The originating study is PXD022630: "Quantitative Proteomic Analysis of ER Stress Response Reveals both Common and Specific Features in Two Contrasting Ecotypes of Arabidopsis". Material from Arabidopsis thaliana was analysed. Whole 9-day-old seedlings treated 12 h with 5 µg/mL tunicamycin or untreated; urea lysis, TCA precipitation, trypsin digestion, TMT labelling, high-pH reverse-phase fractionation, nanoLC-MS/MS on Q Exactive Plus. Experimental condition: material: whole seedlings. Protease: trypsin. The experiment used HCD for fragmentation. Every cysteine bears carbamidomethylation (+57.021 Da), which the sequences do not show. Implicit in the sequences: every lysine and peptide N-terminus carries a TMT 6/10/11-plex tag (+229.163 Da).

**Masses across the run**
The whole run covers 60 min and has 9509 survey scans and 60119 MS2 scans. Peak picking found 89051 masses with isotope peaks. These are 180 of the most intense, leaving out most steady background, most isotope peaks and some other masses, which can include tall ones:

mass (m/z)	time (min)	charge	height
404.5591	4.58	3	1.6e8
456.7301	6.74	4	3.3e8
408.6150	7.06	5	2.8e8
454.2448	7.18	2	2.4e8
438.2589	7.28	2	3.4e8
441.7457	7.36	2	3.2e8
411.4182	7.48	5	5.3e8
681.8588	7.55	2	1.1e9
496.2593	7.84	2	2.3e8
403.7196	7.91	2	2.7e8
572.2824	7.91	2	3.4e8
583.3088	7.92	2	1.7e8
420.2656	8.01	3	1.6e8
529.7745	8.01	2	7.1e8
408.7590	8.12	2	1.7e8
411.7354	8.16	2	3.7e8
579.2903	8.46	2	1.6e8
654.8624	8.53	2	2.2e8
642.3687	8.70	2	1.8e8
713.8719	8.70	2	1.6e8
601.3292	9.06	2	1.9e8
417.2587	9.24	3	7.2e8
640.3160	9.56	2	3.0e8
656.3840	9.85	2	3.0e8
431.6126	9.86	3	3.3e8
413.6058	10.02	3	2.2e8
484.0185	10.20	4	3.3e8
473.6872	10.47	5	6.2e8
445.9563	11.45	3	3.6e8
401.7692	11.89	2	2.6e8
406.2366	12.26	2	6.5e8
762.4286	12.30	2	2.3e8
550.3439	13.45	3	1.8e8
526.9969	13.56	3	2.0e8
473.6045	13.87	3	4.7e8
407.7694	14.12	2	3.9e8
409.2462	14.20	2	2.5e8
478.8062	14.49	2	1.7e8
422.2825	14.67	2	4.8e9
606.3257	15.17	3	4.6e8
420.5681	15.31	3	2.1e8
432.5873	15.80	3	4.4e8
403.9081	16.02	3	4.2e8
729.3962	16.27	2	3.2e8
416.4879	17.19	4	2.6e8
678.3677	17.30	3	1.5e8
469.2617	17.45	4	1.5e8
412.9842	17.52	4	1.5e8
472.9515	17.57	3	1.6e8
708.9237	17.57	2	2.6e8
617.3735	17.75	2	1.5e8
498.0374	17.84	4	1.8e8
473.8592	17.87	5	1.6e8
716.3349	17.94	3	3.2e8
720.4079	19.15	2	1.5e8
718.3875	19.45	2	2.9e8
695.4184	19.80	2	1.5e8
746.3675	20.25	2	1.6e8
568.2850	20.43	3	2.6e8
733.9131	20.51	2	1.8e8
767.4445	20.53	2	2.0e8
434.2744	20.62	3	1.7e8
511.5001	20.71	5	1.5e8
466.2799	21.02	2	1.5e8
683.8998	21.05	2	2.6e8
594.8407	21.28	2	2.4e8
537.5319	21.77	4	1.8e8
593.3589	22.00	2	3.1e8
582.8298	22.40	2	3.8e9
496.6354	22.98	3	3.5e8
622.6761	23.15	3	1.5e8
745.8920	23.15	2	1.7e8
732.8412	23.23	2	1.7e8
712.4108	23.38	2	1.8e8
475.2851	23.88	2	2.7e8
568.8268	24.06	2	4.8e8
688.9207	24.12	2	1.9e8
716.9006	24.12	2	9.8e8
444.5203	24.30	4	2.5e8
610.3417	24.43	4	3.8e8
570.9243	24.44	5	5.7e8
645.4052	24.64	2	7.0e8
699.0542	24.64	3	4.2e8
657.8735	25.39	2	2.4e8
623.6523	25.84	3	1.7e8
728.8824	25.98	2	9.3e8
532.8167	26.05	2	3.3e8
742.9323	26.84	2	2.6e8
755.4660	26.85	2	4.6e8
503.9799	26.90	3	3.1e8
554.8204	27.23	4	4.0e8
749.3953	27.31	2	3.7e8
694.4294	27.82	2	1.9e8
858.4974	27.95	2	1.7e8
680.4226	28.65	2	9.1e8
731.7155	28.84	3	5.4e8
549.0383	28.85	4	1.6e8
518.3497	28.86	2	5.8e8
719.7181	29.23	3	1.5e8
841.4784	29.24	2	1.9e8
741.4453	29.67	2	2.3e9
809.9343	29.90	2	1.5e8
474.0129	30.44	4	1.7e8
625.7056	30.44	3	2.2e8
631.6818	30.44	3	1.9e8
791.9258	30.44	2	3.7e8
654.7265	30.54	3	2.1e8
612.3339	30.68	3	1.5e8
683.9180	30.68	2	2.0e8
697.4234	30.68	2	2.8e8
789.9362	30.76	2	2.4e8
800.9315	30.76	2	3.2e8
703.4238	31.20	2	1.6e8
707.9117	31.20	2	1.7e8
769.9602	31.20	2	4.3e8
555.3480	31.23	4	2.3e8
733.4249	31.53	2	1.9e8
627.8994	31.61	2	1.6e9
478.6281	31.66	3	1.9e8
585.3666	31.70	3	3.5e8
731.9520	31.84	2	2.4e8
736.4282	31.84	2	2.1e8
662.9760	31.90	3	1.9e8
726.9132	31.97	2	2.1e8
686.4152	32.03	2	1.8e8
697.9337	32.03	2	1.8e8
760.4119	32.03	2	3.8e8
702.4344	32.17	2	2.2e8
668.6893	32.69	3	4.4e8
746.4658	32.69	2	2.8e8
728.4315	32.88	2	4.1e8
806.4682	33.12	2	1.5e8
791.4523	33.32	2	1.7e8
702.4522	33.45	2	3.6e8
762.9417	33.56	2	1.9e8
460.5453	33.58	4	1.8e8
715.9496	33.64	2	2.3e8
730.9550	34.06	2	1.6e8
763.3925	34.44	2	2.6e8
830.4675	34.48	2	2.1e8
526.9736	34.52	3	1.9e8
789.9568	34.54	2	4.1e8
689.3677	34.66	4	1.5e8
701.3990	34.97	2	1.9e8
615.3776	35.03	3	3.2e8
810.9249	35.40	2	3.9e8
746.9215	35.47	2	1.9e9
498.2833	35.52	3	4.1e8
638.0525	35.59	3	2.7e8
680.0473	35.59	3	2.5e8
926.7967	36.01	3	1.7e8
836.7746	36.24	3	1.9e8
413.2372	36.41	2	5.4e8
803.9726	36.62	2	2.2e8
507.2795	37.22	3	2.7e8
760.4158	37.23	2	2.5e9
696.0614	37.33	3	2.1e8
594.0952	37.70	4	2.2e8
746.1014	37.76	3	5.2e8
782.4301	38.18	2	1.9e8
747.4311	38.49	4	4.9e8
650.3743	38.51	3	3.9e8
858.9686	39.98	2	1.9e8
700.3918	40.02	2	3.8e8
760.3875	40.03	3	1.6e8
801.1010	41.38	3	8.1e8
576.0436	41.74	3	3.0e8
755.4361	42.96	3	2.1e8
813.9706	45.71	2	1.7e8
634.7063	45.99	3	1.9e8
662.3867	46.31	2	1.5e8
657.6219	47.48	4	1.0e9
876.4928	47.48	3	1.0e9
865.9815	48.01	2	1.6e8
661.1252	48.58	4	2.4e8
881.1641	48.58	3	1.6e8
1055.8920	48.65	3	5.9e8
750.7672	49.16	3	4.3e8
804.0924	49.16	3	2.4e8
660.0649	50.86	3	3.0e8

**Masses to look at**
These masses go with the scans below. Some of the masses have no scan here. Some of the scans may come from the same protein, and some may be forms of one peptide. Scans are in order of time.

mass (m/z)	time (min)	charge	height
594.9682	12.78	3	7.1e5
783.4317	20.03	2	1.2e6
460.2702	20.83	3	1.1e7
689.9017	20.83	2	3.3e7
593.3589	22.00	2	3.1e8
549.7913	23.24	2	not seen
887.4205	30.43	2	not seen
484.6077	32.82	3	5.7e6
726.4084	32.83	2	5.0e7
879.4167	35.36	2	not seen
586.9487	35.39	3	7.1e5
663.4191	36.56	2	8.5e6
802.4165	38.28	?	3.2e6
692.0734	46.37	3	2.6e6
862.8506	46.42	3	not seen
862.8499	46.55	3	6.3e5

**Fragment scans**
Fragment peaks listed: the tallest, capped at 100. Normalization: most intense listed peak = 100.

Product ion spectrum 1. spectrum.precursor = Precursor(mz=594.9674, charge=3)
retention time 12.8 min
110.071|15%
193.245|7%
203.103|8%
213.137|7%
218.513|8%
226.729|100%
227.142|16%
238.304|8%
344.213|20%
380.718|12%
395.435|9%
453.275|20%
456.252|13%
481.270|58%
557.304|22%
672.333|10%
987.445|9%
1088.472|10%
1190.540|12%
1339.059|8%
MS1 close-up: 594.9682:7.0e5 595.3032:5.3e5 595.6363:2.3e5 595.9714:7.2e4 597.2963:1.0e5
Marked peaks:
mz,ion
481.270,b2
557.304,y5
344.213,b1
453.275,a2
110.071,imm(H)
456.252,y4
672.333,y6
1088.472,y9
987.445,y8
203.103,y2
Proposed sequence: NHITTEWDTPRPS
Estimated probability: 0.99
Could also be: none in contention
Source protein: Glycolate oxidase 1 (GLO1, Q9LRR9)

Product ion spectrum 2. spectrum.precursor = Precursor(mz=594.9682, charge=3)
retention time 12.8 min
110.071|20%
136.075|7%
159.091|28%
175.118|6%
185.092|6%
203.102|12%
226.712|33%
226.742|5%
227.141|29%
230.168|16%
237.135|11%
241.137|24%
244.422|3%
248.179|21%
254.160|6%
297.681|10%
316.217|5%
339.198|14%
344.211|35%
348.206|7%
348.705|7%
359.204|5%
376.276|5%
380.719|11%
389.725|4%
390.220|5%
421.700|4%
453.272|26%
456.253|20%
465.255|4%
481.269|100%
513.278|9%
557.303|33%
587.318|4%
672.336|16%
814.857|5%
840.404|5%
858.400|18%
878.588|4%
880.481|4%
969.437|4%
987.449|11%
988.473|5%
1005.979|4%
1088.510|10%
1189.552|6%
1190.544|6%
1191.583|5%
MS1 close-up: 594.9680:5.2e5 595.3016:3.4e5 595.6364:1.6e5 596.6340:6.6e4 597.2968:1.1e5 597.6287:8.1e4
Same precursor as scan 1 and at about the same time. Recurring here: that scan's b1, b2, y2, y4, y5, y6 and y8.
Marked peaks:
mz,ion
481.269,b2
344.211,b1
557.303,y5
159.091,imm(W)
453.272,a2
241.137,b2^2
456.253,y4
110.071,imm(H)
858.400,y7
672.336,y6
230.168,whole tag
339.198,b4-18^2
203.102,y2
987.449,y8
1088.510,y9
297.681,b3^2
348.206,b4^2
1190.544,y10+i
1189.552,y10
185.092,y2-18
254.160,PR internal
359.204,y3
390.220,b5-17^2
316.217,a1
840.404,y7-18
389.725,b5-18^2
969.437,y8-18
Proposed sequence: NHITTEWDTPRPS
Estimated probability: 0.99
Could also be: none in contention
Source protein: Glycolate oxidase 1 (GLO1, Q9LRR9)

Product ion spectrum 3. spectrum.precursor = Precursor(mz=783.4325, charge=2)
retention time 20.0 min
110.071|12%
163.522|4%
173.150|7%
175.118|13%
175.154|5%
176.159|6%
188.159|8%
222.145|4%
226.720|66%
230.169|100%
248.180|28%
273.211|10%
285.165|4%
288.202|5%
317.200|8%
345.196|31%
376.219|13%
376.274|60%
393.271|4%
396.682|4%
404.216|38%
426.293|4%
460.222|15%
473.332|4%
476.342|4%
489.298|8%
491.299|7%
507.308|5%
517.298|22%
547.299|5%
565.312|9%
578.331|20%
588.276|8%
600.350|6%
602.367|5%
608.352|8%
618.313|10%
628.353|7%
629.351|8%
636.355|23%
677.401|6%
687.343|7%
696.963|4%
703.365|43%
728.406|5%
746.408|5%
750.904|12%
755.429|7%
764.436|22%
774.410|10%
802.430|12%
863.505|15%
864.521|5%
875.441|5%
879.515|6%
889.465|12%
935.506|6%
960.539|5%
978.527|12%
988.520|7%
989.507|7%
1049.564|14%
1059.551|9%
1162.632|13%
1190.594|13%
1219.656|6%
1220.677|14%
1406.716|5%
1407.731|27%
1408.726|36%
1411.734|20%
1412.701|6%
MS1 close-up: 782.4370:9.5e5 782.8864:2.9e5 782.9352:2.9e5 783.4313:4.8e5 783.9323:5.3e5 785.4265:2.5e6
Marked peaks:
mz,ion
230.169,whole tag
376.274,y1
345.196,b1
578.331,y3
460.222,b2
1190.594,b9
774.410,b5
1059.551,b8
317.200,a1
588.276,b3
489.298,y2-18
988.520,b7
989.507,b7+i
687.343,b4
879.515,y6
507.308,y2
875.441,b6
960.539,y7-18
Proposed sequence: DDQVSTIAMK
Estimated probability: 0.98
Could also be: none in contention
Source protein: ATP-dependent DNA helicase 2 subunit KU80 (KU80, Q9FQ09)

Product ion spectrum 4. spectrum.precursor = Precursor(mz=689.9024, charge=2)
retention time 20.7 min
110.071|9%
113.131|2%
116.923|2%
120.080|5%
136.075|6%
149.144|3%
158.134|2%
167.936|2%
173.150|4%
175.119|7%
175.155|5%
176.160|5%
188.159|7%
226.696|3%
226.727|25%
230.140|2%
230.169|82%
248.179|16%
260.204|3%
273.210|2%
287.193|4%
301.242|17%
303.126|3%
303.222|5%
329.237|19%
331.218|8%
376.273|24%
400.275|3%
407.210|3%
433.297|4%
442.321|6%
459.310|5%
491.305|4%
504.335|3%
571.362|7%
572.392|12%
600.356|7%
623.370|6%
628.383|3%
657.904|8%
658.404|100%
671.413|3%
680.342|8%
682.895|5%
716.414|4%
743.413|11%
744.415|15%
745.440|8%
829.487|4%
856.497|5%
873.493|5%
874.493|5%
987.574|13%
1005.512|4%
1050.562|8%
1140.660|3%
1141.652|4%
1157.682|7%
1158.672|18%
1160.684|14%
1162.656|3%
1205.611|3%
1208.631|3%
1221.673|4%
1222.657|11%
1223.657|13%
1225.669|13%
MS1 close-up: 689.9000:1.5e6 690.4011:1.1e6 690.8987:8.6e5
Marked peaks:
mz,ion
230.169,whole tag
376.273,y1
329.237,b1
301.242,a1
572.392,y3-64
743.413,b5
657.904,parent-64^2
1050.562,y7
571.362,b3
442.321,b2
459.310,y2-64
856.497,b6
873.493,y6-64
628.383,b4
Proposed sequence: VIEGDLM(+15.99)K
Estimated probability: 0.95
Could also be: none in contention
Source protein: MLP-like protein 34 (MLP34, Q9SSK7) (or a close relative)

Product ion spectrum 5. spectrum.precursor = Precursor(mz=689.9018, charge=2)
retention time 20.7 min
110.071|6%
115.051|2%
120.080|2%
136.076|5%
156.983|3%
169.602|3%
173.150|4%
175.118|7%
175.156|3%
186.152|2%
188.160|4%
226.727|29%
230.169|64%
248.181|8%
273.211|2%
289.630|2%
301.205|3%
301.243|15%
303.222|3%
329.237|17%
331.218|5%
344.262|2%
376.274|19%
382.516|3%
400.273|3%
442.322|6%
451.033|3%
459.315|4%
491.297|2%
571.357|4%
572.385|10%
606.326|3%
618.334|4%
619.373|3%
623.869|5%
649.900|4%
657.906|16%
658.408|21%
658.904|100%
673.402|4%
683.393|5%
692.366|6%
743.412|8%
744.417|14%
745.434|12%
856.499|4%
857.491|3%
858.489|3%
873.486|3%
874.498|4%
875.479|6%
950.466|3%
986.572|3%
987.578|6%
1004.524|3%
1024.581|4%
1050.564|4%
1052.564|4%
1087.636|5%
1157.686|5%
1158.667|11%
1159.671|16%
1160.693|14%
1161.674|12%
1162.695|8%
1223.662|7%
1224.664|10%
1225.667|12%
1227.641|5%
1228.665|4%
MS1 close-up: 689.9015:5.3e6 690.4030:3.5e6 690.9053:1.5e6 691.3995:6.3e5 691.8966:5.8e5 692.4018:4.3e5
The same precursor as scan 4 and at about the same time. Recurring here: scan 4's b1, b2, b3, b5, b6, y1 and y7.
Marked peaks:
mz,ion
230.169,whole tag
658.408,parent-64^2+i
376.274,y1
329.237,b1
657.906,parent-64^2
301.243,a1
743.412,b5
442.322,b2
571.357,b3
856.499,b6
459.315,y2-64
1050.564,y7
858.489,b6+2i
986.572,y7-64
873.486,y6-64
857.491,b6+i
619.373,y3-17
Proposed sequence: VIEGDLM(+15.99)K
Estimated probability: 0.85
Could also be: other 0.15
Source protein: MLP-like protein 34 (MLP34, Q9SSK7) (or a close relative)

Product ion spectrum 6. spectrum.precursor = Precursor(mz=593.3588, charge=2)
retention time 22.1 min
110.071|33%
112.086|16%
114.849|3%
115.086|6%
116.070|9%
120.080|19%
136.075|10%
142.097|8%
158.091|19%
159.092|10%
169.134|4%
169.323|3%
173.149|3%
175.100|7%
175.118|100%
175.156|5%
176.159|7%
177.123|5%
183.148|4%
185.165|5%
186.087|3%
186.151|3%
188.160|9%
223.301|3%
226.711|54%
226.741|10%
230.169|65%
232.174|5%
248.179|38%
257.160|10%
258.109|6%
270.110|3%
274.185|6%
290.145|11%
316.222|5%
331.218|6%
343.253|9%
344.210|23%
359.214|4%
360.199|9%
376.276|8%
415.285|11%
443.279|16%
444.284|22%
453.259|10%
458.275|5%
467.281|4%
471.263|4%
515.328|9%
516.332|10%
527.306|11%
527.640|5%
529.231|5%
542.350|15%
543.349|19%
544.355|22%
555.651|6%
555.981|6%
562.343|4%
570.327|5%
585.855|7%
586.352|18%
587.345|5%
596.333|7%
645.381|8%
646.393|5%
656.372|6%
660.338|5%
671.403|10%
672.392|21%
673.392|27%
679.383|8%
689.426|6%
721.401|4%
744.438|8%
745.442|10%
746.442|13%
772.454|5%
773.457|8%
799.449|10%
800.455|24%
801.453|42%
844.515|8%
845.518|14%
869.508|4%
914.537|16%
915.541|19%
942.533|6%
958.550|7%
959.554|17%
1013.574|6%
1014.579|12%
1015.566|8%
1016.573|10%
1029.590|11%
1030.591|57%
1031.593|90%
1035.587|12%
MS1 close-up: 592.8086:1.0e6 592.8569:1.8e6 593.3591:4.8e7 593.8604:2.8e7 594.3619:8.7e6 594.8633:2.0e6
Marked peaks:
mz,ion
175.118,y1
230.169,whole tag
344.210,b1
158.091,y1-17
443.279,b2
112.086,imm(R-17)
542.350,b3
415.285,a2
257.160,y2-17
799.449,b5
671.403,b4
515.328,y4
274.185,y2
316.222,a1
Proposed sequence: NVVEQLVR
Estimated probability: 0.99
Could also be: none in contention
Source protein: Glycolate oxidase 1 (GLO1, Q9LRR9)

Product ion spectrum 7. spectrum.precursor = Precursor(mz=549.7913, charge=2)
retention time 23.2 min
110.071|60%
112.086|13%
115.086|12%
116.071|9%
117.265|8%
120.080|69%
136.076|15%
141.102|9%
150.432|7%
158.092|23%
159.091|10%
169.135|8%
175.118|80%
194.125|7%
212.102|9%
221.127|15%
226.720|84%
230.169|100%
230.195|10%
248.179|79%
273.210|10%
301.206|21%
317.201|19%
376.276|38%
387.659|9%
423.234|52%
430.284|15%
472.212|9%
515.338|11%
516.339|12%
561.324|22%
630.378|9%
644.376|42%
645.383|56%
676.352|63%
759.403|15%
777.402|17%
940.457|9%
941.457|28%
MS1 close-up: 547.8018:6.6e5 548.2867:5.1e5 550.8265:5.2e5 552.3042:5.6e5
Marked peaks:
mz,ion
230.169,whole tag
175.118,y1
120.080,imm(F)
676.352,b4
423.234,y3
158.092,y1-17
561.324,b3
317.201,b1
777.402,b5
430.284,b2
112.086,imm(R-17)
Proposed sequence: SIMDTFR
Estimated probability: 0.95
Could also be: none in contention
Source protein: ATP-dependent DNA helicase 2 subunit KU80 (KU80, Q9FQ09)

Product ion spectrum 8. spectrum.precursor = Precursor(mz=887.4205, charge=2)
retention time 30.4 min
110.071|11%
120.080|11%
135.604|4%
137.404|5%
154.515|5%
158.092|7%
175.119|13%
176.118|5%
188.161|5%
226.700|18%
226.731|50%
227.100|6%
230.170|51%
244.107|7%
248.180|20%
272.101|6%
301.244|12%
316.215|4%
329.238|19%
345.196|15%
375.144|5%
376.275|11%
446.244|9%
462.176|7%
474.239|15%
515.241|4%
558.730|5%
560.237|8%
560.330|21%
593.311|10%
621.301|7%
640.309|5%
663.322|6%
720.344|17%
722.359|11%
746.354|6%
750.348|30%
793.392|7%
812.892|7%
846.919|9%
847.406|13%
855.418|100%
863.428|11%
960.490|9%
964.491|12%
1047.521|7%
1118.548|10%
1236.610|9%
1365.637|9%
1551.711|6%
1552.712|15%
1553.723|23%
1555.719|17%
Marked peaks:
mz,ion
855.418,parent-64^2
230.170,whole tag
750.348,b4
474.239,b2
345.196,b1
175.119,y1
847.406,y8-64
964.491,b6
863.428,b5
120.080,imm(F)
722.359,a4
1118.548,b8-64
593.311,a3
960.490,y9-64
1236.610,y11-64
1365.637,y12-64
446.244,a2
1047.521,b7-64
462.176,y4-17
158.092,y1-17
621.301,b3
746.354,y7-64
663.322,y6
375.144,y3-17
Proposed sequence: DEFELTM(+15.99)ALSGCR
Estimated probability: 0.99
Could also be: none in contention
Source protein: Glycolate oxidase 1 (GLO1, Q9LRR9) (or a close relative)

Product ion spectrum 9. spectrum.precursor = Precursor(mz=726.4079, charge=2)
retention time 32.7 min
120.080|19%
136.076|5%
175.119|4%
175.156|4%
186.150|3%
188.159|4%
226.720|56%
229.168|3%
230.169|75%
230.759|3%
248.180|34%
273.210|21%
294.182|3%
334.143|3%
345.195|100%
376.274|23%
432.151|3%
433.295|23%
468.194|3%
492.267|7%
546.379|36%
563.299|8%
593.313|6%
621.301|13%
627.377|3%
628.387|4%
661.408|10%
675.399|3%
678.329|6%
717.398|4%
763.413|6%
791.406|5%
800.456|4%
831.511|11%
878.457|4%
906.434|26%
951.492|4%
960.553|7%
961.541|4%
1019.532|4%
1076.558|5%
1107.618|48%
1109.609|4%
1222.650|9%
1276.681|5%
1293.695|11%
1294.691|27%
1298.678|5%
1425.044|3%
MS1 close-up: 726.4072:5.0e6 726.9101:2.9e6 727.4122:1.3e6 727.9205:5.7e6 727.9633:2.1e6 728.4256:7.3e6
Marked peaks:
mz,ion
345.195,b1
230.169,whole tag
1107.618,y8
546.379,y3
906.434,b6
433.295,y2
376.274,y1
120.080,imm(F)
621.301,b3
831.511,y6
661.408,y4
960.553,y7
492.267,b2
763.413,a5
593.313,a3
678.329,b4
791.406,b5
1019.532,b7
717.398,parent-18^2
961.541,y7+i
334.143,FEG internal
Proposed sequence: N(+0.98)FEGLDLGK
Estimated probability: 0.99
Could also be: none in contention
Source protein: Glycolate oxidase 1 (GLO1, Q9LRR9) (or a close relative)

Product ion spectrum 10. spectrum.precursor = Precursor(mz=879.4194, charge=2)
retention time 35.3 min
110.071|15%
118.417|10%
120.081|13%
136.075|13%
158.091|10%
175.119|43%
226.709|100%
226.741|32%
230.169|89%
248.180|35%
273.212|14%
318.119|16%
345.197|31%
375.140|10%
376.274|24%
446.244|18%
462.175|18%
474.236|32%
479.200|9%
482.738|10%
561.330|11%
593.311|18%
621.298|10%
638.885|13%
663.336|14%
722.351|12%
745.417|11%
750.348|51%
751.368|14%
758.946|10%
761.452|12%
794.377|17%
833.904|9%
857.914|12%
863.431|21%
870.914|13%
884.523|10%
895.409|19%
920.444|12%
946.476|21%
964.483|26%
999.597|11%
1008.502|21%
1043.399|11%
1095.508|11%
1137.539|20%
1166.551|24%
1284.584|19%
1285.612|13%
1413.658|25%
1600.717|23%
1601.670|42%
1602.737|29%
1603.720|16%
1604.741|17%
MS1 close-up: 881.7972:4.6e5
Compared with scan 8, this peptide measures about 16.00 Da lighter. Shared peaks include scan 8's b1, b2, b3, b4, b5, b6, y1 and y6.
Marked peaks:
mz,ion
230.169,whole tag
750.348,b4
175.119,y1
474.236,b2
345.197,b1
964.483,b6
1413.658,y12
1166.551,b8
1008.502,y9
863.431,b5
946.476,b6-18
1137.539,y10
895.409,y8
1284.584,y11
446.244,a2
462.175,y4-17
593.311,a3
794.377,y7
318.119,y2-17
663.336,y6
120.081,imm(F)
870.914,parent-17^2
722.351,a4
1095.508,b7
621.298,b3
158.091,y1-17
375.140,y3-17
479.200,y4
Proposed sequence: DEFELTMALSGCR
Estimated probability: 0.99
Could also be: none in contention
Source protein: Glycolate oxidase 1 (GLO1, Q9LRR9) (or a close relative)

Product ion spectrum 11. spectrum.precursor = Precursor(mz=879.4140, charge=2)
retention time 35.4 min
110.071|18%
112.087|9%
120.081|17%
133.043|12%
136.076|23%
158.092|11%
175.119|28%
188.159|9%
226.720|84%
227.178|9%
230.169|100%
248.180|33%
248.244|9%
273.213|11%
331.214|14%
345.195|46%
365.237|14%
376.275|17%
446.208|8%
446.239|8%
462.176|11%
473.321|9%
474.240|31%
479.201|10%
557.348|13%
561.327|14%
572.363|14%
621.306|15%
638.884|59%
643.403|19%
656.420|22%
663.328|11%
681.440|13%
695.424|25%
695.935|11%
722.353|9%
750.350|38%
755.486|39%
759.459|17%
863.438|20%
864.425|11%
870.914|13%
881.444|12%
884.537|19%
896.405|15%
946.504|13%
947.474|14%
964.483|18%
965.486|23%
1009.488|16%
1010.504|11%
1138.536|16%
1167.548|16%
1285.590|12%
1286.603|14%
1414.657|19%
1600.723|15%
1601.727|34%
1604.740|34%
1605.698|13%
Same precursor as scan 10 and at about the same time. Recurring here: that scan's b2, b3, b4, b5, b6, y1, y4 and y6.
Marked peaks:
mz,ion
230.169,whole tag
345.195,b1
750.350,b4
474.240,b2
175.119,y1
863.438,b5
964.483,b6
120.081,imm(F)
621.306,b3
870.914,parent-17^2
133.043,imm(C(cam))
462.176,y4-17
158.092,y1-17
663.328,y6
479.201,y4
112.087,imm(R-17)
722.353,a4
446.239,a2
Proposed sequence: DEFELTMALSGCR
Estimated probability: 0.90
Could also be: none in contention
Source protein: Glycolate oxidase 1 (GLO1, Q9LRR9) (or a close relative)

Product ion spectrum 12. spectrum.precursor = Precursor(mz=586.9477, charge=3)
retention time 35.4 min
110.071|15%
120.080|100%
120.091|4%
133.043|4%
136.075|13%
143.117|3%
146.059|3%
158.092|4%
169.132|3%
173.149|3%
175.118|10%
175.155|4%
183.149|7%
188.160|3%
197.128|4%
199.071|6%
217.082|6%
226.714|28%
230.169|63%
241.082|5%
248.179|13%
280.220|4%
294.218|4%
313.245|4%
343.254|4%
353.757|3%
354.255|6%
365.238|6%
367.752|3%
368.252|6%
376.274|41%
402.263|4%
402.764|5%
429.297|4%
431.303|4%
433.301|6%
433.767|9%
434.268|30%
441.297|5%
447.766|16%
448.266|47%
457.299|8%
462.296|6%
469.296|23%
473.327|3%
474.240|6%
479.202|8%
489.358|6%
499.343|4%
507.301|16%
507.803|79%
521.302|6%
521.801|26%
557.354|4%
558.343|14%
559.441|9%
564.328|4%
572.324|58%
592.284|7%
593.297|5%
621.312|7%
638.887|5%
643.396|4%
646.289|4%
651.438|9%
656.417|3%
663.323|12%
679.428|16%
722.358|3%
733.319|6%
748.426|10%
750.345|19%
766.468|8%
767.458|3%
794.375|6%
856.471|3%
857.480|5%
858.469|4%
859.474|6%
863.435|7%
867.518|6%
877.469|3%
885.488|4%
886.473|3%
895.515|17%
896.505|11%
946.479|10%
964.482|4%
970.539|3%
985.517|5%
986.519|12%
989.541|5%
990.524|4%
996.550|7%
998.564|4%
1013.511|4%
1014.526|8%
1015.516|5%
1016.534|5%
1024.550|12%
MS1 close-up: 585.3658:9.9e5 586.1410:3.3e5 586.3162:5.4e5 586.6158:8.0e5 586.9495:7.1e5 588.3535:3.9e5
Marked peaks:
mz,ion
120.080,imm(F)
230.169,whole tag
750.345,b4
663.323,y6
175.118,y1
946.479,b6-18
479.202,y4
621.312,b3
592.284,y5
863.435,b5
474.240,b2
593.297,y5+i
133.043,imm(C(cam))
158.092,y1-17
964.482,b6
646.289,y6-17
722.358,a4
Proposed sequence: DEFELTMALSGCR selected as M+1
Estimated probability: 0.90
Could also be: none in contention
Source protein: Glycolate oxidase 1 (GLO1, Q9LRR9) (or a close relative)

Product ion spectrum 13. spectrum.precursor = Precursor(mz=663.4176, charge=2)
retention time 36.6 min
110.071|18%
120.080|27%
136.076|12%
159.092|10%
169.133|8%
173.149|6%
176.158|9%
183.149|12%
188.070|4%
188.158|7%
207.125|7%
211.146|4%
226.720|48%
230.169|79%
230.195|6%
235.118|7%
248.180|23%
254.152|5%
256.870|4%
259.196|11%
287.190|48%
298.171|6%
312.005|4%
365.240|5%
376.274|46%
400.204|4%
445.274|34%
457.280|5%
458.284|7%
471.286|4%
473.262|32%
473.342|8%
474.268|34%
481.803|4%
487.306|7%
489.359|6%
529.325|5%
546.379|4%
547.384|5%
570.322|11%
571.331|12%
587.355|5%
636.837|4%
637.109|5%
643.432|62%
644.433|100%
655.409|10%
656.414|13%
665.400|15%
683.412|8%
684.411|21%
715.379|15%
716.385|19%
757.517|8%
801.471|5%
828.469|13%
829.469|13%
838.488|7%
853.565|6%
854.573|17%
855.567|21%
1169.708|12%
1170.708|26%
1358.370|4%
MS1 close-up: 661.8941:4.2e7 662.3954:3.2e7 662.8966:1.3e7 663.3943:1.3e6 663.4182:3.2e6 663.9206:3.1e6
Marked peaks:
mz,ion
230.169,whole tag
643.432,y4
287.190,b1
376.274,y1
445.274,a2
665.400,b4-18
570.322,b3
259.196,a1
655.409,a4
159.092,imm(W)
683.412,b4
489.359,y2
853.565,y6
546.379,y3
Proposed sequence: GWPIPGIK
Estimated probability: 0.99
Could also be: none in contention
Source protein: Glycerol kinase (GLPK, Q9M8L4)

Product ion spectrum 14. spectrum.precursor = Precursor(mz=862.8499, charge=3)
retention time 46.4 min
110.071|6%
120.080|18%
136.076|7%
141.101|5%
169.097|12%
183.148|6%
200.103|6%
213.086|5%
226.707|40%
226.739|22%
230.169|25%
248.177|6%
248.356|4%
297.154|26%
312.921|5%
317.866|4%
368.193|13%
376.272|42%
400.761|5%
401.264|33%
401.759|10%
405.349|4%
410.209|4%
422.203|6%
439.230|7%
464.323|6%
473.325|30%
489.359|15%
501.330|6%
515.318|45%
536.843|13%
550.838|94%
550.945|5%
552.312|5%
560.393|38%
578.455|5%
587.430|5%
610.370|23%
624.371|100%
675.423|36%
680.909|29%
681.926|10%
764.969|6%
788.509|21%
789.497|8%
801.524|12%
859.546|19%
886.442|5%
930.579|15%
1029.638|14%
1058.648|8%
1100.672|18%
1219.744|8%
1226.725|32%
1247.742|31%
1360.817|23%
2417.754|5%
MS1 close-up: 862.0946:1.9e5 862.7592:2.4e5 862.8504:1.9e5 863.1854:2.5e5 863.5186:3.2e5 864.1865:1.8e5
Marked peaks:
mz,ion
624.371,b7^2
550.838,b6^2
515.318,b5^2
376.272,y1
560.393,y3
675.423,y4
401.264,b3^2
1226.725,y10
1247.742,b7
680.909,b8^2
297.154,PAQ internal
230.169,whole tag
1360.817,b8
788.509,y5
859.546,y6
1100.672,b6
120.080,imm(F)
489.359,y2
930.579,y7
1029.638,b5
368.193,PAQA internal
169.097,PA internal
801.524,b3
401.759,b3^2+i
1058.648,y8
1219.744,a7
439.230,PAQAA internal
764.969,b10^2
200.103,AQ internal
552.312,PAQAAI internal
587.430,b1
141.101,PA-28 internal
Proposed sequence: KVDVEAFLPAQAAIDAIK
Estimated probability: 0.99
Could also be: none in contention
Source protein: Soluble inorganic pyrophosphatase 2 (PPA2, P21216)

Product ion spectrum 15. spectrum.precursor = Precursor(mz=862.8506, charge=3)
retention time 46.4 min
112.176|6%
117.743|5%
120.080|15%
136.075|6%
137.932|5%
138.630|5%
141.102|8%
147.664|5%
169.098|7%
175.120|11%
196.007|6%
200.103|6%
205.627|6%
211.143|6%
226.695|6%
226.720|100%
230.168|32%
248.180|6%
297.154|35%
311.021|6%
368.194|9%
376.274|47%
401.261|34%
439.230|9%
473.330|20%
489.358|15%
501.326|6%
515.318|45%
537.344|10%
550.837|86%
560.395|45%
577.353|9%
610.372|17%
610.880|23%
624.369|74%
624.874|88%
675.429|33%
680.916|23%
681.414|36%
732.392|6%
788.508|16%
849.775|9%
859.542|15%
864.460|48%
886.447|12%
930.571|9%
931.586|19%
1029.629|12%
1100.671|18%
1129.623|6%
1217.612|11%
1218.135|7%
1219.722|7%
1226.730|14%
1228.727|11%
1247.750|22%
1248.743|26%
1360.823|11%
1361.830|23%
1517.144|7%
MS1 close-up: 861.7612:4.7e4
The same precursor as scan 14 and at about the same time. Recurring here: scan 14's y1, y2, y3, y4, y5, y6, y7 and y10.
Marked peaks:
mz,ion
624.874,b7^2+i
550.837,b6^2
624.369,b7^2
376.274,y1
515.318,b5^2
560.395,y3
681.414,b8^2+i
297.154,PAQ internal
401.261,b3^2
675.429,y4
230.168,whole tag
1248.743,b7+i
680.916,b8^2
1247.750,b7
1100.671,b6
788.508,y5
859.542,y6
120.080,imm(F)
489.358,y2
1226.730,y10
1029.629,b5
1360.823,b8
439.230,PAQAA internal
930.571,y7
368.194,PAQA internal
141.102,PA-28 internal
169.098,PA internal
211.143,LP internal
200.103,AQ internal
Proposed sequence: KVDVEAFLPAQAAIDAIK
Estimated probability: 0.99
Could also be: none in contention
Source protein: Soluble inorganic pyrophosphatase 2 (PPA2, P21216)

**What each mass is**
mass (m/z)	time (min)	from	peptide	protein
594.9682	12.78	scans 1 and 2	NHITTEWDTPRPS	GLO1
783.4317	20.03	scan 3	DDQVSTIAMK	KU80
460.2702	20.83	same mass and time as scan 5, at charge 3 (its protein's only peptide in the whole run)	VIEGDLM(+15.99)K	MLP34 (or a close relative) (rests on one peptide)
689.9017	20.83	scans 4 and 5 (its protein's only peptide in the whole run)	VIEGDLM(+15.99)K	MLP34 (or a close relative) (rests on one peptide)
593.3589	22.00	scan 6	NVVEQLVR	GLO1
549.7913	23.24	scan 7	SIMDTFR	KU80
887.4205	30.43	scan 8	DEFELTM(+15.99)ALSGCR	GLO1 (or a close relative)
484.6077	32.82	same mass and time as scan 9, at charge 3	N(+0.98)FEGLDLGK	GLO1 (or a close relative)
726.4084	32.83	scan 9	N(+0.98)FEGLDLGK	GLO1 (or a close relative)
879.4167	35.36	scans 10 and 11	DEFELTMALSGCR	GLO1 (or a close relative)
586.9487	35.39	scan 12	DEFELTMALSGCR selected as M+1	GLO1 (or a close relative)
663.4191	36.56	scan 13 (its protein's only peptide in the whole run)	GWPIPGIK	GLPK (rests on one peptide)
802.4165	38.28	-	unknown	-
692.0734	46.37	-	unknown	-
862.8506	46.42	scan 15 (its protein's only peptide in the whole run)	KVDVEAFLPAQAAIDAIK	PPA2 (rests on one peptide)
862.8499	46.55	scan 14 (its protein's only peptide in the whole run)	KVDVEAFLPAQAAIDAIK	PPA2 (rests on one peptide)

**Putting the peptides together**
- Scans 1, 2, 6, 8, 9, 10, 11 and 12: 4 peptides of Glycolate oxidase 1 (GLO1, Q9LRR9). These scans cover residues 135-142, 182-190, 332-344 and 352-364 of its 367 residues. 2 of the peptides could also come from a close relative.
- Scans 3 and 7: 2 peptides of ATP-dependent DNA helicase 2 subunit KU80 (KU80, Q9FQ09). These scans cover residues 142-151 and 502-508 of its 680 residues.